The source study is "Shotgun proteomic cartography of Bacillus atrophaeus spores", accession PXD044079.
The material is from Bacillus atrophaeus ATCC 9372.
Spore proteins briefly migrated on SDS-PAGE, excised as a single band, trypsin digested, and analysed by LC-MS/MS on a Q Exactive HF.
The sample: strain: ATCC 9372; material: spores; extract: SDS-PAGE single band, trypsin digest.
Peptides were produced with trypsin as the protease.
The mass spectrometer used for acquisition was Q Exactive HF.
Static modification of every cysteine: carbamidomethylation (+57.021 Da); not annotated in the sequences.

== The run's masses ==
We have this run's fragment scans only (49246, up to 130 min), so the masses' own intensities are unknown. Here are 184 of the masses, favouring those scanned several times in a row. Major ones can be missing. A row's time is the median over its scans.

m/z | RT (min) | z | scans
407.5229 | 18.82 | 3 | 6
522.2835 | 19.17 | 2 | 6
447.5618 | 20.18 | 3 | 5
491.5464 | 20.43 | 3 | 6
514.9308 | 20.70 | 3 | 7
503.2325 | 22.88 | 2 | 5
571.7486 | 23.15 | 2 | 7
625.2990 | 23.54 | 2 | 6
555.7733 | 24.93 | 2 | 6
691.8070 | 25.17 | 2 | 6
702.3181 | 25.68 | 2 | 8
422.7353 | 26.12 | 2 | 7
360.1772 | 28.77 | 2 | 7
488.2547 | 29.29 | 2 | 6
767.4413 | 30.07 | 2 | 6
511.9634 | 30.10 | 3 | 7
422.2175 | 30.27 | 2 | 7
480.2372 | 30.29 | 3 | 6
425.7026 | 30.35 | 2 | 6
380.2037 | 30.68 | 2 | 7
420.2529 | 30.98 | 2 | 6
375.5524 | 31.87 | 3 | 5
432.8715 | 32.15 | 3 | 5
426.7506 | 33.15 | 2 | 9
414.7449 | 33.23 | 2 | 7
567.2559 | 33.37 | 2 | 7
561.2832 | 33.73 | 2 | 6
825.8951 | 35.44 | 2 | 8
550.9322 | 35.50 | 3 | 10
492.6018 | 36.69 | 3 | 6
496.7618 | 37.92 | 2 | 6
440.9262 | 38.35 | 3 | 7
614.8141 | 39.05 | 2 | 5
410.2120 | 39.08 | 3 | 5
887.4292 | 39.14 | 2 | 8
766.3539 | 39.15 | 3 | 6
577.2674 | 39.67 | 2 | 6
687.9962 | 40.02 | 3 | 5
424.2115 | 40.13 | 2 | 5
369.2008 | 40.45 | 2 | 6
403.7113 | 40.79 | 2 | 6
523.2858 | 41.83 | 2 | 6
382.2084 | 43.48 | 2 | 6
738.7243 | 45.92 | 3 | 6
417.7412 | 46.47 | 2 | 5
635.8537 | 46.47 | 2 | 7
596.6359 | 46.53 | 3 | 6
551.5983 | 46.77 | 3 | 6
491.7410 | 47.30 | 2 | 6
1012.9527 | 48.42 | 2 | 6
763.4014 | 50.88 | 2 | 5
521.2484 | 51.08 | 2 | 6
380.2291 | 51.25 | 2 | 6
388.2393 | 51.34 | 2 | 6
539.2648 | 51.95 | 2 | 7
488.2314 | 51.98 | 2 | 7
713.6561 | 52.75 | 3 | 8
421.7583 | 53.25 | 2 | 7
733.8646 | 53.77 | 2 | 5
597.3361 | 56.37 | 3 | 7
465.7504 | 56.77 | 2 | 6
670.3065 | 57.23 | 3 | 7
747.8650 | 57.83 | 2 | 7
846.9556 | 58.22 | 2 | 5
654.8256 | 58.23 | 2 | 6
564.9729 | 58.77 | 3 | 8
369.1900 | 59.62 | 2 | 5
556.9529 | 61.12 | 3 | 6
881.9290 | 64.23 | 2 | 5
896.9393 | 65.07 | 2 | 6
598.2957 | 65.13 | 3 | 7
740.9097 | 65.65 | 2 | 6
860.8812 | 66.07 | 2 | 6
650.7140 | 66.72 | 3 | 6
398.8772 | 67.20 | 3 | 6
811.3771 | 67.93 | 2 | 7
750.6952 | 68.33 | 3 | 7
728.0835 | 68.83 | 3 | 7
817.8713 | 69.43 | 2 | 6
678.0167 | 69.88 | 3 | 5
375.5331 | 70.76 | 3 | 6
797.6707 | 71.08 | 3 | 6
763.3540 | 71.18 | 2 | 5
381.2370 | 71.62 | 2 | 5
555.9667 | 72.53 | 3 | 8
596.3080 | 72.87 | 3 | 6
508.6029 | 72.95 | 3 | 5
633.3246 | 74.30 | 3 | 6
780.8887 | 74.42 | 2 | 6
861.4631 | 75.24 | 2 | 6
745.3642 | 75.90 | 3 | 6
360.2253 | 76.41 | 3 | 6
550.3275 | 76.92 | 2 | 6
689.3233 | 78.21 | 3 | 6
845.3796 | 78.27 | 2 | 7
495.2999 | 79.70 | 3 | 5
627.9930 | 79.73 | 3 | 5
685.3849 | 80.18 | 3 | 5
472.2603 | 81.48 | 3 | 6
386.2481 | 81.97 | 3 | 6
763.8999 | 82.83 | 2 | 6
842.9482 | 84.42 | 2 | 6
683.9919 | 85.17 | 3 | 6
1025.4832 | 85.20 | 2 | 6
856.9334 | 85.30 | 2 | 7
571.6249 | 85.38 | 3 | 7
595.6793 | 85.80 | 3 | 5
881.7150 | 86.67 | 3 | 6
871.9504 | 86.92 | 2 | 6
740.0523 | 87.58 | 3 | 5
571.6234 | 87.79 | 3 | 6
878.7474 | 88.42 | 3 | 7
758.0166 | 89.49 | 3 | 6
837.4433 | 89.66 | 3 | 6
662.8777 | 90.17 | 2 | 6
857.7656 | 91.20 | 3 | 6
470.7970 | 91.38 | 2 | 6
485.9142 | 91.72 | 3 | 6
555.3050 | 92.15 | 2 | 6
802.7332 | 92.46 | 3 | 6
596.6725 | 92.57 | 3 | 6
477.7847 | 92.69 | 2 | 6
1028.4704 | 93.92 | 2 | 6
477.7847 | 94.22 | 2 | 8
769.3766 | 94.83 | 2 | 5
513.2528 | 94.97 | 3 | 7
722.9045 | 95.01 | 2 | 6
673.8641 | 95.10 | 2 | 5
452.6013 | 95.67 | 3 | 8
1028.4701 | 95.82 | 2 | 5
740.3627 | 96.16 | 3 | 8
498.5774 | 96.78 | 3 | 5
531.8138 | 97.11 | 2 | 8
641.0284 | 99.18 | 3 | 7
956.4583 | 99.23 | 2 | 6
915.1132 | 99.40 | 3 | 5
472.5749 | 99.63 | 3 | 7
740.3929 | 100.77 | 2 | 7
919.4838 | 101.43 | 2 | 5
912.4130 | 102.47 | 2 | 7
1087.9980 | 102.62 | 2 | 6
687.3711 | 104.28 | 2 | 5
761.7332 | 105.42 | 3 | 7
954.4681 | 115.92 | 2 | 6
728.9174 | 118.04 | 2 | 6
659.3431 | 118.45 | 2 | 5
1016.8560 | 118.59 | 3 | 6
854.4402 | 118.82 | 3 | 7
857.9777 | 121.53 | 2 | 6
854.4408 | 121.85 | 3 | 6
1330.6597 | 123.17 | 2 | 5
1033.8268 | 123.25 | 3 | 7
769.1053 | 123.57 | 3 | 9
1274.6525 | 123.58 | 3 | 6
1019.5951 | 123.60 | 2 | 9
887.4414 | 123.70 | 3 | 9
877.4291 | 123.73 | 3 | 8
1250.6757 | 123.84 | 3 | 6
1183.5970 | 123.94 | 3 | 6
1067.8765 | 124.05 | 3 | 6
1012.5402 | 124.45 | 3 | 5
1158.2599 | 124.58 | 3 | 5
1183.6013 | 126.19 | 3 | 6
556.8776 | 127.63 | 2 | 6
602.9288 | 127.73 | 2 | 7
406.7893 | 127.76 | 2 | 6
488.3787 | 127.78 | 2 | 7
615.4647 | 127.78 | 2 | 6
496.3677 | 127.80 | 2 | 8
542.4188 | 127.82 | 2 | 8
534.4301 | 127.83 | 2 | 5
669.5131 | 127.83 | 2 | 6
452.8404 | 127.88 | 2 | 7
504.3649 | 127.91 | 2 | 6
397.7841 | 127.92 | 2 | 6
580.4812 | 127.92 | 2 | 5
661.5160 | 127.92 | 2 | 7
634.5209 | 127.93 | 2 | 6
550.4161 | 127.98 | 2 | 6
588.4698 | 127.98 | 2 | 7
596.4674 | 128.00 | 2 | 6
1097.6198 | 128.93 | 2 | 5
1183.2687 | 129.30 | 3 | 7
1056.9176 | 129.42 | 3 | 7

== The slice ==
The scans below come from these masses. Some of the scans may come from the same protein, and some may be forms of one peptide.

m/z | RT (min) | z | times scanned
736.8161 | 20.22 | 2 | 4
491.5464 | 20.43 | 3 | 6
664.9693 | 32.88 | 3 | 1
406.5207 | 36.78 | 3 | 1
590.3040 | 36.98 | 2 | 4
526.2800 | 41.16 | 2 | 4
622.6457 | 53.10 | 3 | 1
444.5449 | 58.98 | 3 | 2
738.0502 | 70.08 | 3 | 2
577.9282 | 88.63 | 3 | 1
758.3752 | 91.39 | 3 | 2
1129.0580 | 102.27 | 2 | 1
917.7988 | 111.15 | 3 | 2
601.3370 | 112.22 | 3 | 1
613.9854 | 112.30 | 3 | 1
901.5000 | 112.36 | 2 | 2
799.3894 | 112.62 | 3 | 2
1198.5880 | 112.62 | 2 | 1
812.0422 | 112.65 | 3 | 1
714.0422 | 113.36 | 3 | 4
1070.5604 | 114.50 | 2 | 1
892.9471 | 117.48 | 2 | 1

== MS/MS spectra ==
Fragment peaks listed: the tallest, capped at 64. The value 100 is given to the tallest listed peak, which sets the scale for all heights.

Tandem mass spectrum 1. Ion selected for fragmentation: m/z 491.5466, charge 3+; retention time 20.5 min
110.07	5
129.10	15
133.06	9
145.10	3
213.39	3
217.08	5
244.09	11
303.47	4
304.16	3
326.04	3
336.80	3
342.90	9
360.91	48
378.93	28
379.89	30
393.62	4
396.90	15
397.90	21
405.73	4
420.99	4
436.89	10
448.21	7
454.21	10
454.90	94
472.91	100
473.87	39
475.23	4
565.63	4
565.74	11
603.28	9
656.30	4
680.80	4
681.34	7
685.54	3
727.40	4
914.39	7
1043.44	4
Assignments: y2 +ER = 304.16, y5 +TNH = 656.30, y7 +EE = 914.39, y8 +E = 1043.44, y9²⁺ +S = 565.74, b2 +DQ = 244.09, immonium H = 110.07
Best match: DQVSEEETNHER, 0.90
From: Elongation factor Ts (tsf, A0ABM5LWE4)

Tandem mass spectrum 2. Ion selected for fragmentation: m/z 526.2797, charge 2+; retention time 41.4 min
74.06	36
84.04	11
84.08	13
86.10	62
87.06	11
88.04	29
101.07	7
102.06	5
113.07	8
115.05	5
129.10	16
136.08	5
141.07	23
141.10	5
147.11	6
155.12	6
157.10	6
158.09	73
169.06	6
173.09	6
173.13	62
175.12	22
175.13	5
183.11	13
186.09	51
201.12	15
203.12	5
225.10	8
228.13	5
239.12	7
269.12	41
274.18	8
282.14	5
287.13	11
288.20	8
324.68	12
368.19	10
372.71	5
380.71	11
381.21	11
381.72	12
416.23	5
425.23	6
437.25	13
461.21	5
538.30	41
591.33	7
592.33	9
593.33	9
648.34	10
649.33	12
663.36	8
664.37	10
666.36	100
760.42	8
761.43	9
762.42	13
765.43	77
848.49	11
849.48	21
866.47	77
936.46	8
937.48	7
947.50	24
Assignments: y1 +R = 175.12, y2 +V = 274.18, y3 +Y = 437.25, y4 +T = 538.30, y5 +Q = 666.36, y6 +V = 765.43, y7 +T = 866.47, b2 +NA = 186.09, b3 +T = 287.13, y5-H2O = 648.34, y5-NH3 = 649.33, y5-H2O²⁺ = 324.68, b2-NH3 = 169.06, b3-H2O = 269.12, b4-H2O = 368.19, a1 = 87.06, a2 = 158.09, AT internal = 173.09, TV-CO internal = 173.13, TV-H2O internal = 183.11, TV internal = 201.12, VQ internal = 228.13, immonium T = 74.06, immonium Q-NH3 = 84.04, immonium Q = 101.07, immonium Y = 136.08
Best match: NATVQTYVR, 0.99
From: Elongation factor Ts (tsf, A0ABM5LWE4)

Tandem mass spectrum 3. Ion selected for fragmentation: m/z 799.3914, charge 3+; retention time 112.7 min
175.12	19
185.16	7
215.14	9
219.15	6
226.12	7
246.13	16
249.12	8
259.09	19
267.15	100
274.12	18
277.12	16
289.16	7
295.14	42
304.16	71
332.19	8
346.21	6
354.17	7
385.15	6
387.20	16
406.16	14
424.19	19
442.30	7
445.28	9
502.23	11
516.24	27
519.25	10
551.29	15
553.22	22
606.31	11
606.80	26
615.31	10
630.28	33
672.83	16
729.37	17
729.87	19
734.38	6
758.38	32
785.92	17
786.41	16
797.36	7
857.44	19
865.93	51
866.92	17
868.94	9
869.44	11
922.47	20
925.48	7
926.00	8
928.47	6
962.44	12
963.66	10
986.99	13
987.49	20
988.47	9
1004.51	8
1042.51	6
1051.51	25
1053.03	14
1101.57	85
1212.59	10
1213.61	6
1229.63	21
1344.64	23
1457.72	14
Assignments: y1 +R = 175.12, y2 +E = 304.16, y4 +PD = 516.24, y5 +N = 630.28, y6 +K = 758.38, y7 +V = 857.44, y8 +F = 1004.51, y9 +P = 1101.57, y9²⁺ = 551.29, y10 +Q = 1229.63, y10²⁺ = 615.31, y11 +D = 1344.64, y11²⁺ = 672.83, y12 +L = 1457.72, y12²⁺ = 729.37, y13²⁺ +L = 785.92, y14²⁺ +C = 865.93, y15²⁺ +I = 922.47, y16²⁺ +E = 986.99, y17²⁺ +E = 1051.51, b2 +FF = 295.14, b3 +E = 424.19, b4 +E = 553.22, y8-NH3 = 987.49, y10-NH3 = 1212.59, y10-H2O²⁺ = 606.31, y10-NH3²⁺ = 606.80, y17-H2O²⁺ = 1042.51, a2 = 267.15, QP internal = 226.12, IC-CO internal = 246.13, FE-CO internal = 249.12, EE internal = 259.09, IC internal = 274.12, FE internal = 277.12, ICL internal = 387.20, FEE internal = 406.16, CLLD internal = 502.23, y12²⁺+i = 729.87
Best match: FFEEICLLDQPFVKNPDER, 0.99
From: Elongation factor Ts (tsf, A0ABM5LWE4)

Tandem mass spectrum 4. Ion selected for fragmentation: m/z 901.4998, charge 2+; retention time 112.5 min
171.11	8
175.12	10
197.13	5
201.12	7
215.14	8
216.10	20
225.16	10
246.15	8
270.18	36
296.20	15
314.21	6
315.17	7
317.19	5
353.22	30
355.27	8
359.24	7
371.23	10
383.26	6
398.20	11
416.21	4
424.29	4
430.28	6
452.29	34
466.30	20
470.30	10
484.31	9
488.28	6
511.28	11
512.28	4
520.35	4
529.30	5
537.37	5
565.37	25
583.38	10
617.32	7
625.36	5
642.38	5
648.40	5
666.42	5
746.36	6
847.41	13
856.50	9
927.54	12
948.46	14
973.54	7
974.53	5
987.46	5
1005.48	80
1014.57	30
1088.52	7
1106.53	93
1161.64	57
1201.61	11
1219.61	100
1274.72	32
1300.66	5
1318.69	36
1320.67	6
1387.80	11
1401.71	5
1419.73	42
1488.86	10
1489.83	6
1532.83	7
Assignments: y1 +R = 175.12, y2 +A = 246.15, y3 +I = 359.24, y4 +E = 488.28, y5 +E = 617.32, y6 +E = 746.36, y7 +T = 847.41, y8 +T = 948.46, y9 +G = 1005.48, y10 +T = 1106.53, y11 +L = 1219.61, y12 +V = 1318.69, y13 +T = 1419.73, y14 +L = 1532.83, b2 +IG = 171.11, b3 +V = 270.18, b4 +L = 383.26, b5 +T = 484.31, b6 +V = 583.38, y10-H2O = 1088.52, y11-H2O = 1201.61, y12-H2O = 1300.66, y13-H2O = 1401.71, b5-H2O = 466.30, b6-H2O = 565.37, a4 = 355.27, LT-H2O internal = 197.13, TV internal = 201.12, LT internal = 215.14, VLT-H2O internal = 296.20, VLT internal = 314.21, GVLT internal = 371.23
Best match: IGVLTVLTGTTEEEIAR, 0.99
From: Elongation factor Ts (tsf, A0ABM5LWE4)
Another precursor seems to contribute: TNVTLIFSANQALLAAR [z=2] - b2 = 216.10, b3 = 315.17, y3 = 317.19, b4 = 416.21, y4 = 430.28, b5 = 529.30, b6 = 642.38, y8 = 856.50, y9 = 927.54, y10 = 1014.57, y11 = 1161.64, y12 = 1274.72, y13 = 1387.80

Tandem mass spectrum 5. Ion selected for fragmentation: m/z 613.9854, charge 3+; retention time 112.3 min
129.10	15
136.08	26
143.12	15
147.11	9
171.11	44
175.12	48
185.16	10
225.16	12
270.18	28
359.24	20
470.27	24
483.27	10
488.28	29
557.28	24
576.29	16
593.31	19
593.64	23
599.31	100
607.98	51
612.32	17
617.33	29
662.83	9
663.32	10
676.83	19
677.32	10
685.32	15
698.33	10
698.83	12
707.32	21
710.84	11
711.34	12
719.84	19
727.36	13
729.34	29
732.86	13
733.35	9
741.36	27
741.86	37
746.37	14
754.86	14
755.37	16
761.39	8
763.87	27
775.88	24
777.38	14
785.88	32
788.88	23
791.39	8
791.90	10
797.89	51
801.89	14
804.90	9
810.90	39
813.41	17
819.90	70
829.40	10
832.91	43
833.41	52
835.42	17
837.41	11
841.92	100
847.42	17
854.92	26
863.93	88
Assignments: -
Best match: not identified

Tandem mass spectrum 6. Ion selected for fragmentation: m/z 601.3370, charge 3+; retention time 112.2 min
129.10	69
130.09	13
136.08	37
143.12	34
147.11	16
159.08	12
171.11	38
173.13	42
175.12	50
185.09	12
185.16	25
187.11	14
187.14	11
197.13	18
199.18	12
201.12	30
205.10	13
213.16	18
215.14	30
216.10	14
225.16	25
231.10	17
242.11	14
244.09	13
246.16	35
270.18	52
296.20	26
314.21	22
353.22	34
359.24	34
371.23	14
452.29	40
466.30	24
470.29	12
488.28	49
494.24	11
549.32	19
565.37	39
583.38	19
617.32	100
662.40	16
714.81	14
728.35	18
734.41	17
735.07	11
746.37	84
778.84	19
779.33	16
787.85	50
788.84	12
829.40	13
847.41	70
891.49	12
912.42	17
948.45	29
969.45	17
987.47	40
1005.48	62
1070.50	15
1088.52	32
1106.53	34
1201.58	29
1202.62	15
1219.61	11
Same neutral mass as scan 4, at another charge and at about the same time. Shared peaks include scan 4's y4, y5, y6, y7, y8, y9, y10 and y11.
Assignments: y1 +R = 175.12, y2 +A = 246.16, y3 +I = 359.24, y4 +E = 488.28, y5 +E = 617.32, y6 +E = 746.37, y7 +T = 847.41, y8 +T = 948.45, y9 +G = 1005.48, y10 +T = 1106.53, y11 +L = 1219.61, b2 +IG = 171.11, b3 +V = 270.18, b6 +LTV = 583.38, y6-H2O = 728.35, y7-H2O = 829.40, y9-H2O = 987.47, y9-H2O²⁺ = 494.24, y10-H2O = 1088.52, b5-H2O = 466.30, b6-H2O = 565.37, a2 = 143.12, TG internal = 159.08, TV-CO internal = 173.13, VL-CO internal = 185.16, LT-CO internal = 187.14, LT-H2O internal = 197.13, TV internal = 201.12, VL internal = 213.16, LT internal = 215.14, TE internal = 231.10, VLT-H2O internal = 296.20, VLT internal = 314.21, GVLT internal = 371.23
Best match: IGVLTVLTGTTEEEIAR, 0.99
From: Elongation factor Ts (tsf, A0ABM5LWE4)

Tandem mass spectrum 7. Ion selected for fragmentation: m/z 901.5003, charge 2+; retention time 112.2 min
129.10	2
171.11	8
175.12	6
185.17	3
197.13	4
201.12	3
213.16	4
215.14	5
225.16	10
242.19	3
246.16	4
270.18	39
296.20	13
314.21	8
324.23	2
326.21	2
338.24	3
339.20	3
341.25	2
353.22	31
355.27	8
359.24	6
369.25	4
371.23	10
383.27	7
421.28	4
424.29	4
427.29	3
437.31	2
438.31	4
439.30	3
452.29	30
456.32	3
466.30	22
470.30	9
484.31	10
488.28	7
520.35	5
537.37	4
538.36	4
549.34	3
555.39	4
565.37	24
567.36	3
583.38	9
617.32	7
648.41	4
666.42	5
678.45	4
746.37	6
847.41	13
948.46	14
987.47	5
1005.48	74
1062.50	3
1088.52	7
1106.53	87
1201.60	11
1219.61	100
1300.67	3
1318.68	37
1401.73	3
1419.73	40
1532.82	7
The same precursor as scan 4 and at about the same time. Shared peaks include that scan's y7, y8, y9, y10, y11, y12, y13 and y14.
Assignments: y1 +R = 175.12, y2 +A = 246.16, y3 +I = 359.24, y4 +E = 488.28, y5 +E = 617.32, y6 +E = 746.37, y7 +T = 847.41, y8 +T = 948.46, y9 +G = 1005.48, y10 +T = 1106.53, y11 +L = 1219.61, y12 +V = 1318.68, y13 +T = 1419.73, y14 +L = 1532.82, b2 +IG = 171.11, b3 +V = 270.18, b4 +L = 383.27, b5 +T = 484.31, b6 +V = 583.38, y9-H2O = 987.47, y10-H2O = 1088.52, y11-H2O = 1201.60, y12-H2O = 1300.67, b5-H2O = 466.30, b6-H2O = 565.37, b7-H2O = 678.45, a3 = 242.19, a4 = 355.27, a5 = 456.32, a6 = 555.39, VL-CO internal = 185.17, LT-H2O internal = 197.13, TV internal = 201.12, VL internal = 213.16, LT internal = 215.14, VLT-H2O internal = 296.20, VLT internal = 314.21, GVLT internal = 371.23, LTVL internal = 427.29
Best match: IGVLTVLTGTTEEEIAR, 0.99
From: Elongation factor Ts (tsf, A0ABM5LWE4)

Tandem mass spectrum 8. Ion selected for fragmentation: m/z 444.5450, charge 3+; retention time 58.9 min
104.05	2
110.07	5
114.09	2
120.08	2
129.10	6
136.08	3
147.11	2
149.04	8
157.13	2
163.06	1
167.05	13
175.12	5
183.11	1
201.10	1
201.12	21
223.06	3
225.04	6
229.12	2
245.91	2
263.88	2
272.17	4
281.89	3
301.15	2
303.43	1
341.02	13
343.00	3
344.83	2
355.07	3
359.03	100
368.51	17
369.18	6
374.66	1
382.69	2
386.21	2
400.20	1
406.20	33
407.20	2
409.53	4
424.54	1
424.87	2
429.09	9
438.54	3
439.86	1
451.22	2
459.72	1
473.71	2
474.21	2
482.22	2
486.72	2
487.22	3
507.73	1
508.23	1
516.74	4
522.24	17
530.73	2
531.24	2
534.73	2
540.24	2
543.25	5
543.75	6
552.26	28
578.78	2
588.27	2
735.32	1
Assignments: -
Best match: unknown

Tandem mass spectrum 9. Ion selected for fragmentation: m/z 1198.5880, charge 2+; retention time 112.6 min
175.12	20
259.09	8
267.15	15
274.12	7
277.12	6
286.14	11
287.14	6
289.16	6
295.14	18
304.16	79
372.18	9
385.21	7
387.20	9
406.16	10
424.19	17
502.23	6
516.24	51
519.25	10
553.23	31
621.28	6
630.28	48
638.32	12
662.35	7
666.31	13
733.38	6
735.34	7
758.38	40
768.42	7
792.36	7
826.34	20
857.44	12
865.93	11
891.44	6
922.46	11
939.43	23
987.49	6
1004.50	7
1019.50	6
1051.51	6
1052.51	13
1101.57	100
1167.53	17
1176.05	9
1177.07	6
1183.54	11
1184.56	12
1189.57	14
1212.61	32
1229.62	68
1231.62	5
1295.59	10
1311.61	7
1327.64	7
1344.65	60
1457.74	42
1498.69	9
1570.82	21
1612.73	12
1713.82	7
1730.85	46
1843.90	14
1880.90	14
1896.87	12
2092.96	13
The same neutral mass as scan 3, at another charge and at about the same time. Shared peaks include scan 3's y8, y9, y10, y11, y12, y14²⁺, y15²⁺ and y17²⁺.
Assignments: y1 +R = 175.12, y2 +E = 304.16, y4 +PD = 516.24, y5 +N = 630.28, y6 +K = 758.38, y7 +V = 857.44, y8 +F = 1004.50, y9 +P = 1101.57, y10 +Q = 1229.62, y11 +D = 1344.65, y12 +L = 1457.74, y13 +L = 1570.82, y14 +C = 1730.85, y14²⁺ = 865.93, y15²⁺ +I = 922.46, y17²⁺ +EE = 1051.51, b2 +FF = 295.14, b3 +E = 424.19, b4 +E = 553.23, b5 +I = 666.31, b6 +C = 826.34, b7 +L = 939.43, b8 +L = 1052.51, b9 +D = 1167.53, b10 +Q = 1295.59, b15 = 1880.90, y2-NH3 = 287.14, y8-NH3 = 987.49, y10-NH3 = 1212.61, y14-NH3 = 1713.82, a2 = 267.15, a5 = 638.32, precursor-H2O²⁺ = 1189.57, EE internal = 259.09, IC internal = 274.12, FE internal = 277.12, EEI internal = 372.18, ICL internal = 387.20, FEE internal = 406.16, CLLD internal = 502.23, FEEI internal = 519.25
Best match: FFEEICLLDQPFVKNPDER, 0.99
From: Elongation factor Ts (tsf, A0ABM5LWE4)

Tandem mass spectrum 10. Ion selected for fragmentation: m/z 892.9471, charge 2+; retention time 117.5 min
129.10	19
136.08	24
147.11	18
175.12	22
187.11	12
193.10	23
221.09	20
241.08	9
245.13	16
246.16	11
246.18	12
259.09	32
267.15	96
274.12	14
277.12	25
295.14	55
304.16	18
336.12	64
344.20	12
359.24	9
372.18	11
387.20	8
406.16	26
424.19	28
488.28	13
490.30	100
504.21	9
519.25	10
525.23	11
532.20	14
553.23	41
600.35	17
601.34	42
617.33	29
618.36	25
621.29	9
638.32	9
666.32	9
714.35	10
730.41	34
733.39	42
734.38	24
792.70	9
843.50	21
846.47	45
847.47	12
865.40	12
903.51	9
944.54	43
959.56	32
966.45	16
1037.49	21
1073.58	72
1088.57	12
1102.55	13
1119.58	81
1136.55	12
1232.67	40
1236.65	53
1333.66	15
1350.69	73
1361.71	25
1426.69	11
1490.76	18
Relative to scan 3, the neutral mass is about 611.27 Da lighter. The peaks in common include that scan's b2, b3 and b4. Moved by the same mass: scan 3's y9 to 490.30 (y4 here), y10 to 618.36 (y5 here).
Assignments: y1 +K = 147.11, y2 +V = 246.18, y4 +PF = 490.30, y5 +Q = 618.36, y6 +D = 733.39, y7 +L = 846.47, y8 +L = 959.56, y9 +C = 1119.58, y10 +I = 1232.67, y11 +E = 1361.71, y12 +E = 1490.76, b2 +FF = 295.14, b3 +E = 424.19, b4 +E = 553.23, b5 +I = 666.32, y1-H2O = 129.10, y5-NH3 = 601.34, y9-NH3 = 1102.55, a2 = 267.15, a4 = 525.23, a5 = 638.32, EE-H2O internal = 241.08, PF internal = 245.13, EE internal = 259.09, IC internal = 274.12, FE internal = 277.12, PFV internal = 344.20, EEI internal = 372.18, ICL internal = 387.20, FEE internal = 406.16, FEEI internal = 519.25, EEIC internal = 532.20
Best match: FFEEICLLDQPFVK, 0.99
From: Elongation factor Ts (tsf, A0ABM5LWE4)

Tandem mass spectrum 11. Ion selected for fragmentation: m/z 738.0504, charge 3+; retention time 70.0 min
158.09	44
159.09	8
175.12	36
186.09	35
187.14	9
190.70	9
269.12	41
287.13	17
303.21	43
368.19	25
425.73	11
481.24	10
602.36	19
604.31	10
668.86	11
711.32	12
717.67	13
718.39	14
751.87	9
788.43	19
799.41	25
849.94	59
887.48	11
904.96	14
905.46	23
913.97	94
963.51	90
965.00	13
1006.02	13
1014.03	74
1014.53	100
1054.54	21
Relative to scan 2, the neutral mass is about 1160.58 Da heavier. Recurring here: that scan's b2, b3 and y1.
Assignments: y1 +R = 175.12, y2 +K = 303.21, y5 +GIE = 602.36, y7 +GE = 788.43, y13²⁺ = 799.41, y14²⁺ +T = 849.94, y15²⁺ +Q = 913.97, y16²⁺ +V = 963.51, y17²⁺ +T = 1014.03, b2 +NA = 186.09, b3 +T = 287.13, y15-H2O²⁺ = 904.96, y15-NH3²⁺ = 905.46, b3-H2O = 269.12, b4-H2O = 368.19, a2 = 158.09, y17²⁺+i = 1014.53
Best match: NATVQTYVRYEVGEGIEKR, 0.99
From: Elongation factor Ts (tsf, A0ABM5LWE4)

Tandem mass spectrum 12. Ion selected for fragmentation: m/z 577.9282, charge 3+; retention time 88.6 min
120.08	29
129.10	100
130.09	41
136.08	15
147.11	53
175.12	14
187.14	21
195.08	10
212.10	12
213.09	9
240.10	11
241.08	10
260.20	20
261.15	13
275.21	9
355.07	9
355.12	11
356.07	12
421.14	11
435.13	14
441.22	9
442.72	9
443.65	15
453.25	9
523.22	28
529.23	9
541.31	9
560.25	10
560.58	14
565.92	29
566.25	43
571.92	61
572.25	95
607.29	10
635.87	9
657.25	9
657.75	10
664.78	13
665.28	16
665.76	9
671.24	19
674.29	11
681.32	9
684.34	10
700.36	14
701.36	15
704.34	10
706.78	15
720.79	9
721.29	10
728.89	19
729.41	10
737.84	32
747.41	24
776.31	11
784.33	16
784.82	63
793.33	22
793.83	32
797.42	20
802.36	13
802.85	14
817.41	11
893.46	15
Assignments: y1 +K = 147.11, y2 +K = 275.21, y6 = 747.41, y12²⁺ = 737.84, y13²⁺ +E = 802.36, b13²⁺ = 793.33, y1-H2O = 129.10, y1-NH3 = 130.09, y13-NH3²⁺ = 793.83, b2-H2O = 240.10, b2-NH3 = 241.08, b3-NH3 = 355.12, b13-H2O²⁺ = 784.33, b13-NH3²⁺ = 784.82, precursor-H2O³⁺ = 571.92, precursor-NH3³⁺ = 572.25, immonium F = 120.08
Best match: QENFAEEVMNQVKK and a calcium ion in place of two protons (+37.947 Da), position not fixed by the fragments, 0.40
From: Elongation factor Ts (tsf, A0ABM5LWE4), if the peptide is right

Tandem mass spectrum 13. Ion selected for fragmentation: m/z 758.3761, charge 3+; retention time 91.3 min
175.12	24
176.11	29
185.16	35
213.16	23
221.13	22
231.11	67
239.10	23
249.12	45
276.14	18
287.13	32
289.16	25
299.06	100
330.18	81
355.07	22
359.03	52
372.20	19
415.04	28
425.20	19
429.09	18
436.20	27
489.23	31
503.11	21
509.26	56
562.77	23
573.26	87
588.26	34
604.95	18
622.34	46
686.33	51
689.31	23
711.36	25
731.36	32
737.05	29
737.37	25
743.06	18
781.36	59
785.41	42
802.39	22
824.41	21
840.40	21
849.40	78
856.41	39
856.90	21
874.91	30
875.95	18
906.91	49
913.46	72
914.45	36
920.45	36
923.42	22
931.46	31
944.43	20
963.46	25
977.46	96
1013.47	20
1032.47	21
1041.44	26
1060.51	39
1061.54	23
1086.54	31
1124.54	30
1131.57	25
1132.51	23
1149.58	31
Assignments: y1 +R = 175.12, y3 +GG = 289.16, y4 +M(ox) = 436.20, y5 +H = 573.26, y5²⁺ = 287.13, y6 +L = 686.33, y7 +Y = 849.40, y7²⁺ = 425.20, y8 +A = 920.45, y9 +G = 977.46, y9²⁺ = 489.23, y10 +F = 1124.54, y10²⁺ = 562.77, y17²⁺ = 906.91, y18²⁺ +L = 963.46, b2 +FT = 249.12, b11 = 1149.58, y4-CH4SO = 372.20, y5-CH4SO = 509.26, y6-CH4SO = 622.34, y7-CH4SO = 785.41, y9-CH4SO = 913.46, y18-CH4SO²⁺ = 931.46, b2-H2O = 231.11, b3-H2O = 330.18, b10-H2O = 1060.51, b11-H2O = 1131.57, a2 = 221.13, VL-CO internal = 185.16, VL internal = 213.16, AFG internal = 276.14
Best match: FTVLTKDDSAAFGAYLHM(ox)GGR, 0.99
From: Elongation factor Ts (tsf, A0ABM5LWE4)

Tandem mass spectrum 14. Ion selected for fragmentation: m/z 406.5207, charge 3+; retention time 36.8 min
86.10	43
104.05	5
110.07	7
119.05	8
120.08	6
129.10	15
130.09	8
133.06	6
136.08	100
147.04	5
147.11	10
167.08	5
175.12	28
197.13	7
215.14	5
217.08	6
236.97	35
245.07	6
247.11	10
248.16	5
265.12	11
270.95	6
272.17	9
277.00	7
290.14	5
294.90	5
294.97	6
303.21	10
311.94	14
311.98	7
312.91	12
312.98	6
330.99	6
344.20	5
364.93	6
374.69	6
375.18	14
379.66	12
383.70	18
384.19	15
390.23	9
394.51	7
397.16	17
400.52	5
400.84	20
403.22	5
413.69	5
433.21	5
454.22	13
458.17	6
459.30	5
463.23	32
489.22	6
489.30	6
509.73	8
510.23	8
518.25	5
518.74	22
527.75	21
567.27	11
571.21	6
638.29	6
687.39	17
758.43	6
Assignments: y1 +R = 175.12, y2 +K = 303.21, y7²⁺ = 413.69, y8²⁺ +V = 463.23, y9²⁺ +E = 527.75, y8-H2O²⁺ = 454.22, y9-H2O²⁺ = 518.74, a2 = 265.12, precursor-H2O³⁺ = 400.52, precursor-NH3³⁺ = 400.84, immonium L/I = 86.10, immonium Y = 136.08
Best match: YEVGEGIEKR and a calcium ion in place of two protons (+37.947 Da), position not fixed by the fragments, 0.90
From: Elongation factor Ts (tsf, A0ABM5LWE4)

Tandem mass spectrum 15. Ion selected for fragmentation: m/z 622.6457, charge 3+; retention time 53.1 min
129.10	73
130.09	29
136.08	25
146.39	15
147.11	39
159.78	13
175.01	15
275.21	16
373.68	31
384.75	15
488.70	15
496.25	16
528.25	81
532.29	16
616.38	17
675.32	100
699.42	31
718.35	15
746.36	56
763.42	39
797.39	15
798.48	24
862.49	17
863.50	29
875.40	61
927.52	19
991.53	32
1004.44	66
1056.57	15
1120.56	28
Assignments: y1 +K = 147.11, y2 +K = 275.21, y5 +NQV = 616.38, y6 +M(ox) = 763.42, y7 +V = 862.49, y8 +E = 991.53, y9 +E = 1120.56, b4 = 528.25, b5 +F = 675.32, b6 +A = 746.36, b6²⁺ = 373.68, b7 +E = 875.40, b8 +E = 1004.44, y1-H2O = 129.10, y1-NH3 = 130.09, y6-CH4SO = 699.42, y7-CH4SO = 798.48, y8-CH4SO = 927.52, y9-CH4SO = 1056.57, y12-NH3²⁺ = 718.35
Best match: RQENFAEEVM(ox)NQVKK, 0.99
From: Elongation factor Ts (tsf, A0ABM5LWE4)

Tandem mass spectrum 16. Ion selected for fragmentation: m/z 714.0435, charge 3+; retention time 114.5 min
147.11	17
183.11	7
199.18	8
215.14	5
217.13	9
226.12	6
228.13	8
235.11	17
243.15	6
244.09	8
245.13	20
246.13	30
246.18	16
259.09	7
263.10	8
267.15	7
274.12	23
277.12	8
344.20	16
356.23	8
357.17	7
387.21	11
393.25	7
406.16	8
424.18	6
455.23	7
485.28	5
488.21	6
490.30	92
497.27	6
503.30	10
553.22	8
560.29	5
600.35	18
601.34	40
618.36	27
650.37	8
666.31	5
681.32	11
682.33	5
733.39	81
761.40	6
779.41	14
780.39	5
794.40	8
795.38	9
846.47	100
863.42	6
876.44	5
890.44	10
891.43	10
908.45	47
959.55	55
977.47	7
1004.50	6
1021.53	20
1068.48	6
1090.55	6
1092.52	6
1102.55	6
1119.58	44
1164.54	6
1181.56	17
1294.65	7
Against scan 10, this peptide measures about 355.23 Da heavier. Recurring here: that scan's y1, y2, y4, y5, y6, y7, y8 and y9. Moved by the same mass: scan 10's b2 to 650.37 (b5 here), b3 to 779.41 (b6 here), b4 to 908.45 (b7 here), b5 to 1021.53 (b8 here).
Assignments: y1 +K = 147.11, y2 +V = 246.18, y3 +F = 393.25, y4 +P = 490.30, y5 +Q = 618.36, y6 +D = 733.39, y7 +L = 846.47, y8 +L = 959.55, y9 +C = 1119.58, y9²⁺ = 560.29, b2 +LN = 228.13, b3 +K = 356.23, b4 +F = 503.30, b5 +F = 650.37, b6 +E = 779.41, b7 +E = 908.45, b8 +I = 1021.53, b9 +C = 1181.56, b10 +L = 1294.65, y5-NH3 = 601.34, y9-NH3 = 1102.55, b4-H2O = 485.28, b4-H2O²⁺ = 243.15, b6-H2O = 761.40, b7-H2O = 890.44, b8-NH3 = 1004.50, b9-NH3 = 1164.54, PF-CO internal = 217.13, QP internal = 226.12, DQ internal = 244.09, PF internal = 245.13, IC-CO internal = 246.13, EE internal = 259.09, IC internal = 274.12, FE internal = 277.12, PFV internal = 344.20, LDQ internal = 357.17, ICL internal = 387.21, FEE internal = 406.16, FFE internal = 424.18, DQPF internal = 488.21
Best match: LNKFFEEICLLDQPFVK, 0.99
From: Elongation factor Ts (tsf, A0ABM5LWE4)

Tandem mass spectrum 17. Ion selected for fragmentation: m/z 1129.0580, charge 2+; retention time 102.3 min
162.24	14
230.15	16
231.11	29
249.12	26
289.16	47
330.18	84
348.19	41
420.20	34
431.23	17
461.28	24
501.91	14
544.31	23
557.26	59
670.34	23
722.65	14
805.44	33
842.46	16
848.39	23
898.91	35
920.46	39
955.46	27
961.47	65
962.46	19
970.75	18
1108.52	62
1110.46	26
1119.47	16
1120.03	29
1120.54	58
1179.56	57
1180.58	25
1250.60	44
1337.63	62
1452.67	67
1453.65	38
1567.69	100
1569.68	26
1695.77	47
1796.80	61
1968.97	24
Compared with scan 13, the neutral mass is about 16.01 Da lighter. Shared peaks include that scan's b2 and y3. Shifted by that mass: that scan's y4 to 420.20, y5 to 557.26, y6 to 670.34, y9 to 961.47, y10 to 1108.52.
Assignments: y3 +GGR = 289.16, y4 +M = 420.20, y5 +H = 557.26, y6 +L = 670.34, y9 +GAY = 961.47, y10 +F = 1108.52, y11 +A = 1179.56, y12 +A = 1250.60, y13 +S = 1337.63, y14 +D = 1452.67, y15 +D = 1567.69, y16 +K = 1695.77, y16²⁺ = 848.39, y17²⁺ +T = 898.91, y18²⁺ +L = 955.46, b2 +FT = 249.12, b3 +V = 348.19, b4 +L = 461.28, b7 +TKD = 805.44, b8 +D = 920.46, b18 = 1968.97, b2-H2O = 231.11, b3-H2O = 330.18, b5-H2O = 544.31, precursor-NH3²⁺ = 1120.54, TK internal = 230.15
Best match: FTVLTKDDSAAFGAYLHMGGR, 0.99
From: Elongation factor Ts (tsf, A0ABM5LWE4)

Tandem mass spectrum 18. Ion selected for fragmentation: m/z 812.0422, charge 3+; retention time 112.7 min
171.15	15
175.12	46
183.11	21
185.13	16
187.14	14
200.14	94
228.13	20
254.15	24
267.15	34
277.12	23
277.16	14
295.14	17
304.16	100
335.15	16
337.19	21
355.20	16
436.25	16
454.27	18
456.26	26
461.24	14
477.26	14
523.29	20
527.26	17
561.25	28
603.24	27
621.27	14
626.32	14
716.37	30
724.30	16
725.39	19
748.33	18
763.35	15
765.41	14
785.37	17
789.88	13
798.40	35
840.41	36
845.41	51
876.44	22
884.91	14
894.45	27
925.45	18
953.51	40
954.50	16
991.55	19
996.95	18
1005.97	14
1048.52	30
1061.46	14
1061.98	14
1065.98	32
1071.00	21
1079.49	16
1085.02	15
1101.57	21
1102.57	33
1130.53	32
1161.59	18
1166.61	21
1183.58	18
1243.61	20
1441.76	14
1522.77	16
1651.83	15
Assignments: y1 +R = 175.12, y2 +E = 304.16, y9 = 1101.57, y14²⁺ = 884.91, y16²⁺ +EI = 1005.97, b2 +FF = 295.14, b17²⁺ = 1065.98, y7-NH3 = 840.41, y17-NH3²⁺ = 1061.98, a2 = 267.15
Best match: FFEEICLLDQPFVKNPDER + a potassium ion in place of a proton (+37.956 Da) (site open), 0.40
From: Elongation factor Ts (tsf, A0ABM5LWE4), if the peptide is right

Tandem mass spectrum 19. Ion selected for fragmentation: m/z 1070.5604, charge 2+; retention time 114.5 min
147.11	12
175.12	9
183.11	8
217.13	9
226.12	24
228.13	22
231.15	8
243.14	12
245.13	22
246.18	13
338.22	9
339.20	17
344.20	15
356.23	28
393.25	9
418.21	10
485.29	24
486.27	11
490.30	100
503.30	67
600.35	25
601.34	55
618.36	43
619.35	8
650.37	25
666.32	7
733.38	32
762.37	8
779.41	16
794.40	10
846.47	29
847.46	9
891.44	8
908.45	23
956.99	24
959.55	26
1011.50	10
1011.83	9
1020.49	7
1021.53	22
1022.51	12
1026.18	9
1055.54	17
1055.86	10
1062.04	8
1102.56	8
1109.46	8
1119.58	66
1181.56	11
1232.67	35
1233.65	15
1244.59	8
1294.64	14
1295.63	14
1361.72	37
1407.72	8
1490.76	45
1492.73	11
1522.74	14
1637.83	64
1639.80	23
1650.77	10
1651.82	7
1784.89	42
The same neutral mass as scan 16, at another charge and at about the same time. Shared peaks include that scan's y2, y3, y4, y5, y6, y7, y8 and y9.
Assignments: y1 +K = 147.11, y2 +V = 246.18, y3 +F = 393.25, y4 +P = 490.30, y5 +Q = 618.36, y6 +D = 733.38, y7 +L = 846.47, y8 +L = 959.55, y9 +C = 1119.58, y10 +I = 1232.67, y11 +E = 1361.72, y12 +E = 1490.76, y13 +F = 1637.83, y14 +F = 1784.89, y15²⁺ +K = 956.99, b2 +LN = 228.13, b3 +K = 356.23, b4 +F = 503.30, b5 +F = 650.37, b6 +E = 779.41, b7 +E = 908.45, b8 +I = 1021.53, b9 +C = 1181.56, b10 +L = 1294.64, b11 +L = 1407.72, b12 +D = 1522.74, y5-NH3 = 601.34, y9-NH3 = 1102.56, b3-H2O = 338.22, b3-NH3 = 339.20, b4-H2O = 485.29, b4-NH3 = 486.27, b6-NH3 = 762.37, b7-NH3 = 891.44, precursor-NH3²⁺ = 1062.04, PF-CO internal = 217.13, QP internal = 226.12, NK internal = 243.14, PF internal = 245.13, PFV internal = 344.20
Best match: LNKFFEEICLLDQPFVK, 0.99
From: Elongation factor Ts (tsf, A0ABM5LWE4)

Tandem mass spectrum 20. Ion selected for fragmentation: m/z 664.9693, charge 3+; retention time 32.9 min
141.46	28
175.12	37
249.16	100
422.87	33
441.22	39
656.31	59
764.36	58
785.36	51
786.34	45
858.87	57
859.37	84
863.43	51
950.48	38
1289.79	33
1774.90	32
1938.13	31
Assignments: y1 +R = 175.12, y3 +HE = 441.22, y5 +TN = 656.31, y6 +E = 785.36, y14²⁺ = 858.87, b6 = 764.36, b7 +V = 863.43, a2 = 249.16, y14²⁺+i = 859.37
Best match: YISRDQ(deam)VSEEETNHER, 0.85
From: Elongation factor Ts (tsf, A0ABM5LWE4)

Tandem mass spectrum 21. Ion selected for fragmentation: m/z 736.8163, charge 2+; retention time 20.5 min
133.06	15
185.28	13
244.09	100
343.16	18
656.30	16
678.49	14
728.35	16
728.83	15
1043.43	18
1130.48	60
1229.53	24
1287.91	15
The same neutral mass as scan 1, in a different charge state and at about the same time. The peaks in common include scan 1's b2, y5 and y8.
Assignments: y5 = 656.30, y8 +EEE = 1043.43, y9 +S = 1130.48, y10 +V = 1229.53, b2 +DQ = 244.09, b3 +V = 343.16
Best match: DQVSEEETNHER, 0.90
From: Elongation factor Ts (tsf, A0ABM5LWE4)

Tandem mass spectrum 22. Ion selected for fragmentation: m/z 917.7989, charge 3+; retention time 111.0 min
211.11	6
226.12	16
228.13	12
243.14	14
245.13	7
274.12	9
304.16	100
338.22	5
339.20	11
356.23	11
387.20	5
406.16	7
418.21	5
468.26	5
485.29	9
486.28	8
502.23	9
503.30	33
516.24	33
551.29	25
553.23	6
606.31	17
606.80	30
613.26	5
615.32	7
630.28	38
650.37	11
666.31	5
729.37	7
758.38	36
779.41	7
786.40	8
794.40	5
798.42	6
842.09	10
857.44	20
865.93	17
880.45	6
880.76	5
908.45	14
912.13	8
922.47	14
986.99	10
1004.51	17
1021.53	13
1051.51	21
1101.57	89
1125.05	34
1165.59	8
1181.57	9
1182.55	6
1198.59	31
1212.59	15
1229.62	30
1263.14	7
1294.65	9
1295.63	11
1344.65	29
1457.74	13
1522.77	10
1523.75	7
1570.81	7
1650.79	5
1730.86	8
Compared with scan 9, the neutral mass is about 355.21 Da heavier. Recurring here: that scan's y10, y11, y12, y13, y14, y14²⁺, y15²⁺ and y17²⁺. Shifted by that mass: scan 9's b2 to 650.37 (b5 here), b3 to 779.41 (b6 here), b4 to 908.45 (b7 here), b5 to 1021.53 (b8 here), b6 to 1181.57 (b9 here).
Assignments: y2 +ER = 304.16, y4 +PD = 516.24, y5 +N = 630.28, y6 +K = 758.38, y7 +V = 857.44, y8 +F = 1004.51, y9 +P = 1101.57, y9²⁺ = 551.29, y10 +Q = 1229.62, y10²⁺ = 615.32, y11 +D = 1344.65, y12 +L = 1457.74, y12²⁺ = 729.37, y13 +L = 1570.81, y14 +C = 1730.86, y14²⁺ = 865.93, y15²⁺ +I = 922.47, y16²⁺ +E = 986.99, y17²⁺ +E = 1051.51, y18²⁺ +F = 1125.05, y19²⁺ +F = 1198.59, y20³⁺ +K = 842.09, b2 +LN = 228.13, b3 +K = 356.23, b4 +F = 503.30, b5 +F = 650.37, b6 +E = 779.41, b7 +E = 908.45, b8 +I = 1021.53, b9 +C = 1181.57, b10 +L = 1294.65, b12 +LD = 1522.77, y5-NH3 = 613.26, y10-NH3 = 1212.59, y10-H2O²⁺ = 606.31, y10-NH3²⁺ = 606.80, b2-NH3 = 211.11, b3-H2O = 338.22, b3-NH3 = 339.20, b4-H2O = 485.29, b4-NH3 = 486.28, b4-H2O²⁺ = 243.14, precursor-NH3³⁺ = 912.13, QP internal = 226.12, PF internal = 245.13, IC internal = 274.12, ICL internal = 387.20, FEE internal = 406.16, CLLD internal = 502.23, FFEE internal = 553.23
Best match: LNKFFEEICLLDQPFVKNPDER, 0.99
From: Elongation factor Ts (tsf, A0ABM5LWE4)

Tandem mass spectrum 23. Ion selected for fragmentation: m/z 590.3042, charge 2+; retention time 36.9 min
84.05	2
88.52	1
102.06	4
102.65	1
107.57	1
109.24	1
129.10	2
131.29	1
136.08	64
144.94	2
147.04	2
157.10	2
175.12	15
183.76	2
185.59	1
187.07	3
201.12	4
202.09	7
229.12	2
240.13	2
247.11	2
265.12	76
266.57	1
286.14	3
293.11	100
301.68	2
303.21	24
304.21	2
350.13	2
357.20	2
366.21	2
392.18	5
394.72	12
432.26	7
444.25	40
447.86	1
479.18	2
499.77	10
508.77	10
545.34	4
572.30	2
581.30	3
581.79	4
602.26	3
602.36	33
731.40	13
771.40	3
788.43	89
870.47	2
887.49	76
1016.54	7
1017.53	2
Relative to scan 14, the neutral mass is about 37.95 Da lighter. Recurring here: scan 14's y1 and y2. Shifted by that mass, divided by the ion's charge: that scan's y7²⁺ to 394.72, y8²⁺ to 444.25, y9²⁺ to 508.77.
Assignments: y1 +R = 175.12, y2 +K = 303.21, y3 +E = 432.26, y4 +I = 545.34, y5 +G = 602.36, y5²⁺ = 301.68, y6 +E = 731.40, y6²⁺ = 366.21, y7 +G = 788.43, y7²⁺ = 394.72, y8 +V = 887.49, y8²⁺ = 444.25, y9 +E = 1016.54, y9²⁺ = 508.77, b2 +YE = 293.11, b3 +V = 392.18, y6-H2O²⁺ = 357.20, y7-NH3 = 771.40, y8-NH3 = 870.47, y9-H2O²⁺ = 499.77, a2 = 265.12, precursor-H2O²⁺ = 581.30, precursor-NH3²⁺ = 581.79, VG-CO internal = 129.10, VG internal = 157.10, GE internal = 187.07, EV-CO internal = 201.12, EV internal = 229.12, EVG internal = 286.14, immonium E-H2O = 84.05, immonium E = 102.06, immonium Y = 136.08
Best match: YEVGEGIEKR, 0.99
From: Elongation factor Ts (tsf, A0ABM5LWE4)

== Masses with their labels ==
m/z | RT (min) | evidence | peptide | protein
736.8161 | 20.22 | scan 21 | DQVSEEETNHER | tsf
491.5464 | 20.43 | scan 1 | DQVSEEETNHER | tsf
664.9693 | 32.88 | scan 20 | YISRDQ(deam)VSEEETNHER | tsf
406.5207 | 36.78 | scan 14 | YEVGEGIEKR + a calcium ion in place of two protons (+37.947 Da) (site open) | tsf
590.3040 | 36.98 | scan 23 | YEVGEGIEKR | tsf
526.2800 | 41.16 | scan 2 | NATVQTYVR | tsf
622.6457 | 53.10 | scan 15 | RQENFAEEVM(ox)NQVKK | tsf
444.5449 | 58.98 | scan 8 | not assigned | -
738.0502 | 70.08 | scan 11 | NATVQTYVRYEVGEGIEKR | tsf
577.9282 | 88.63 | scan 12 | QENFAEEVMNQVKK plus a calcium ion in place of two protons (+37.947 Da), site not determined (only a guess) | tsf, if the peptide is right
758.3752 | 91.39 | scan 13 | FTVLTKDDSAAFGAYLHM(ox)GGR | tsf
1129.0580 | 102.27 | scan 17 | FTVLTKDDSAAFGAYLHMGGR | tsf
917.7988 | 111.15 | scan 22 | LNKFFEEICLLDQPFVKNPDER | tsf
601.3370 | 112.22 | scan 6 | IGVLTVLTGTTEEEIAR | tsf
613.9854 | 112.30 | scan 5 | not assigned | -
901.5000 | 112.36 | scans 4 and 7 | IGVLTVLTGTTEEEIAR | tsf
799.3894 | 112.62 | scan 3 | FFEEICLLDQPFVKNPDER | tsf
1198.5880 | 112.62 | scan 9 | FFEEICLLDQPFVKNPDER | tsf
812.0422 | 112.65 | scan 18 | FFEEICLLDQPFVKNPDER + a potassium ion in place of a proton (+37.956 Da) (site open) (only a guess) | tsf, if the peptide is right
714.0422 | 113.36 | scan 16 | LNKFFEEICLLDQPFVK | tsf
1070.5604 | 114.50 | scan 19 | LNKFFEEICLLDQPFVK | tsf
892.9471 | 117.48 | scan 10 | FFEEICLLDQPFVK | tsf

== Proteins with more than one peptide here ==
- Scans 1, 2, 3, 4, 6, 7, 9, 10, 11, 13, 14, 15, 16, 17, 19, 20, 21, 22 and 23: 12 peptides of Elongation factor Ts (tsf, A0ABM5LWE4). These scans cover residues 141-178, 191-206, 231-252 and 261-293 of its 293 residues. Scans 12 and 18 may belong here too.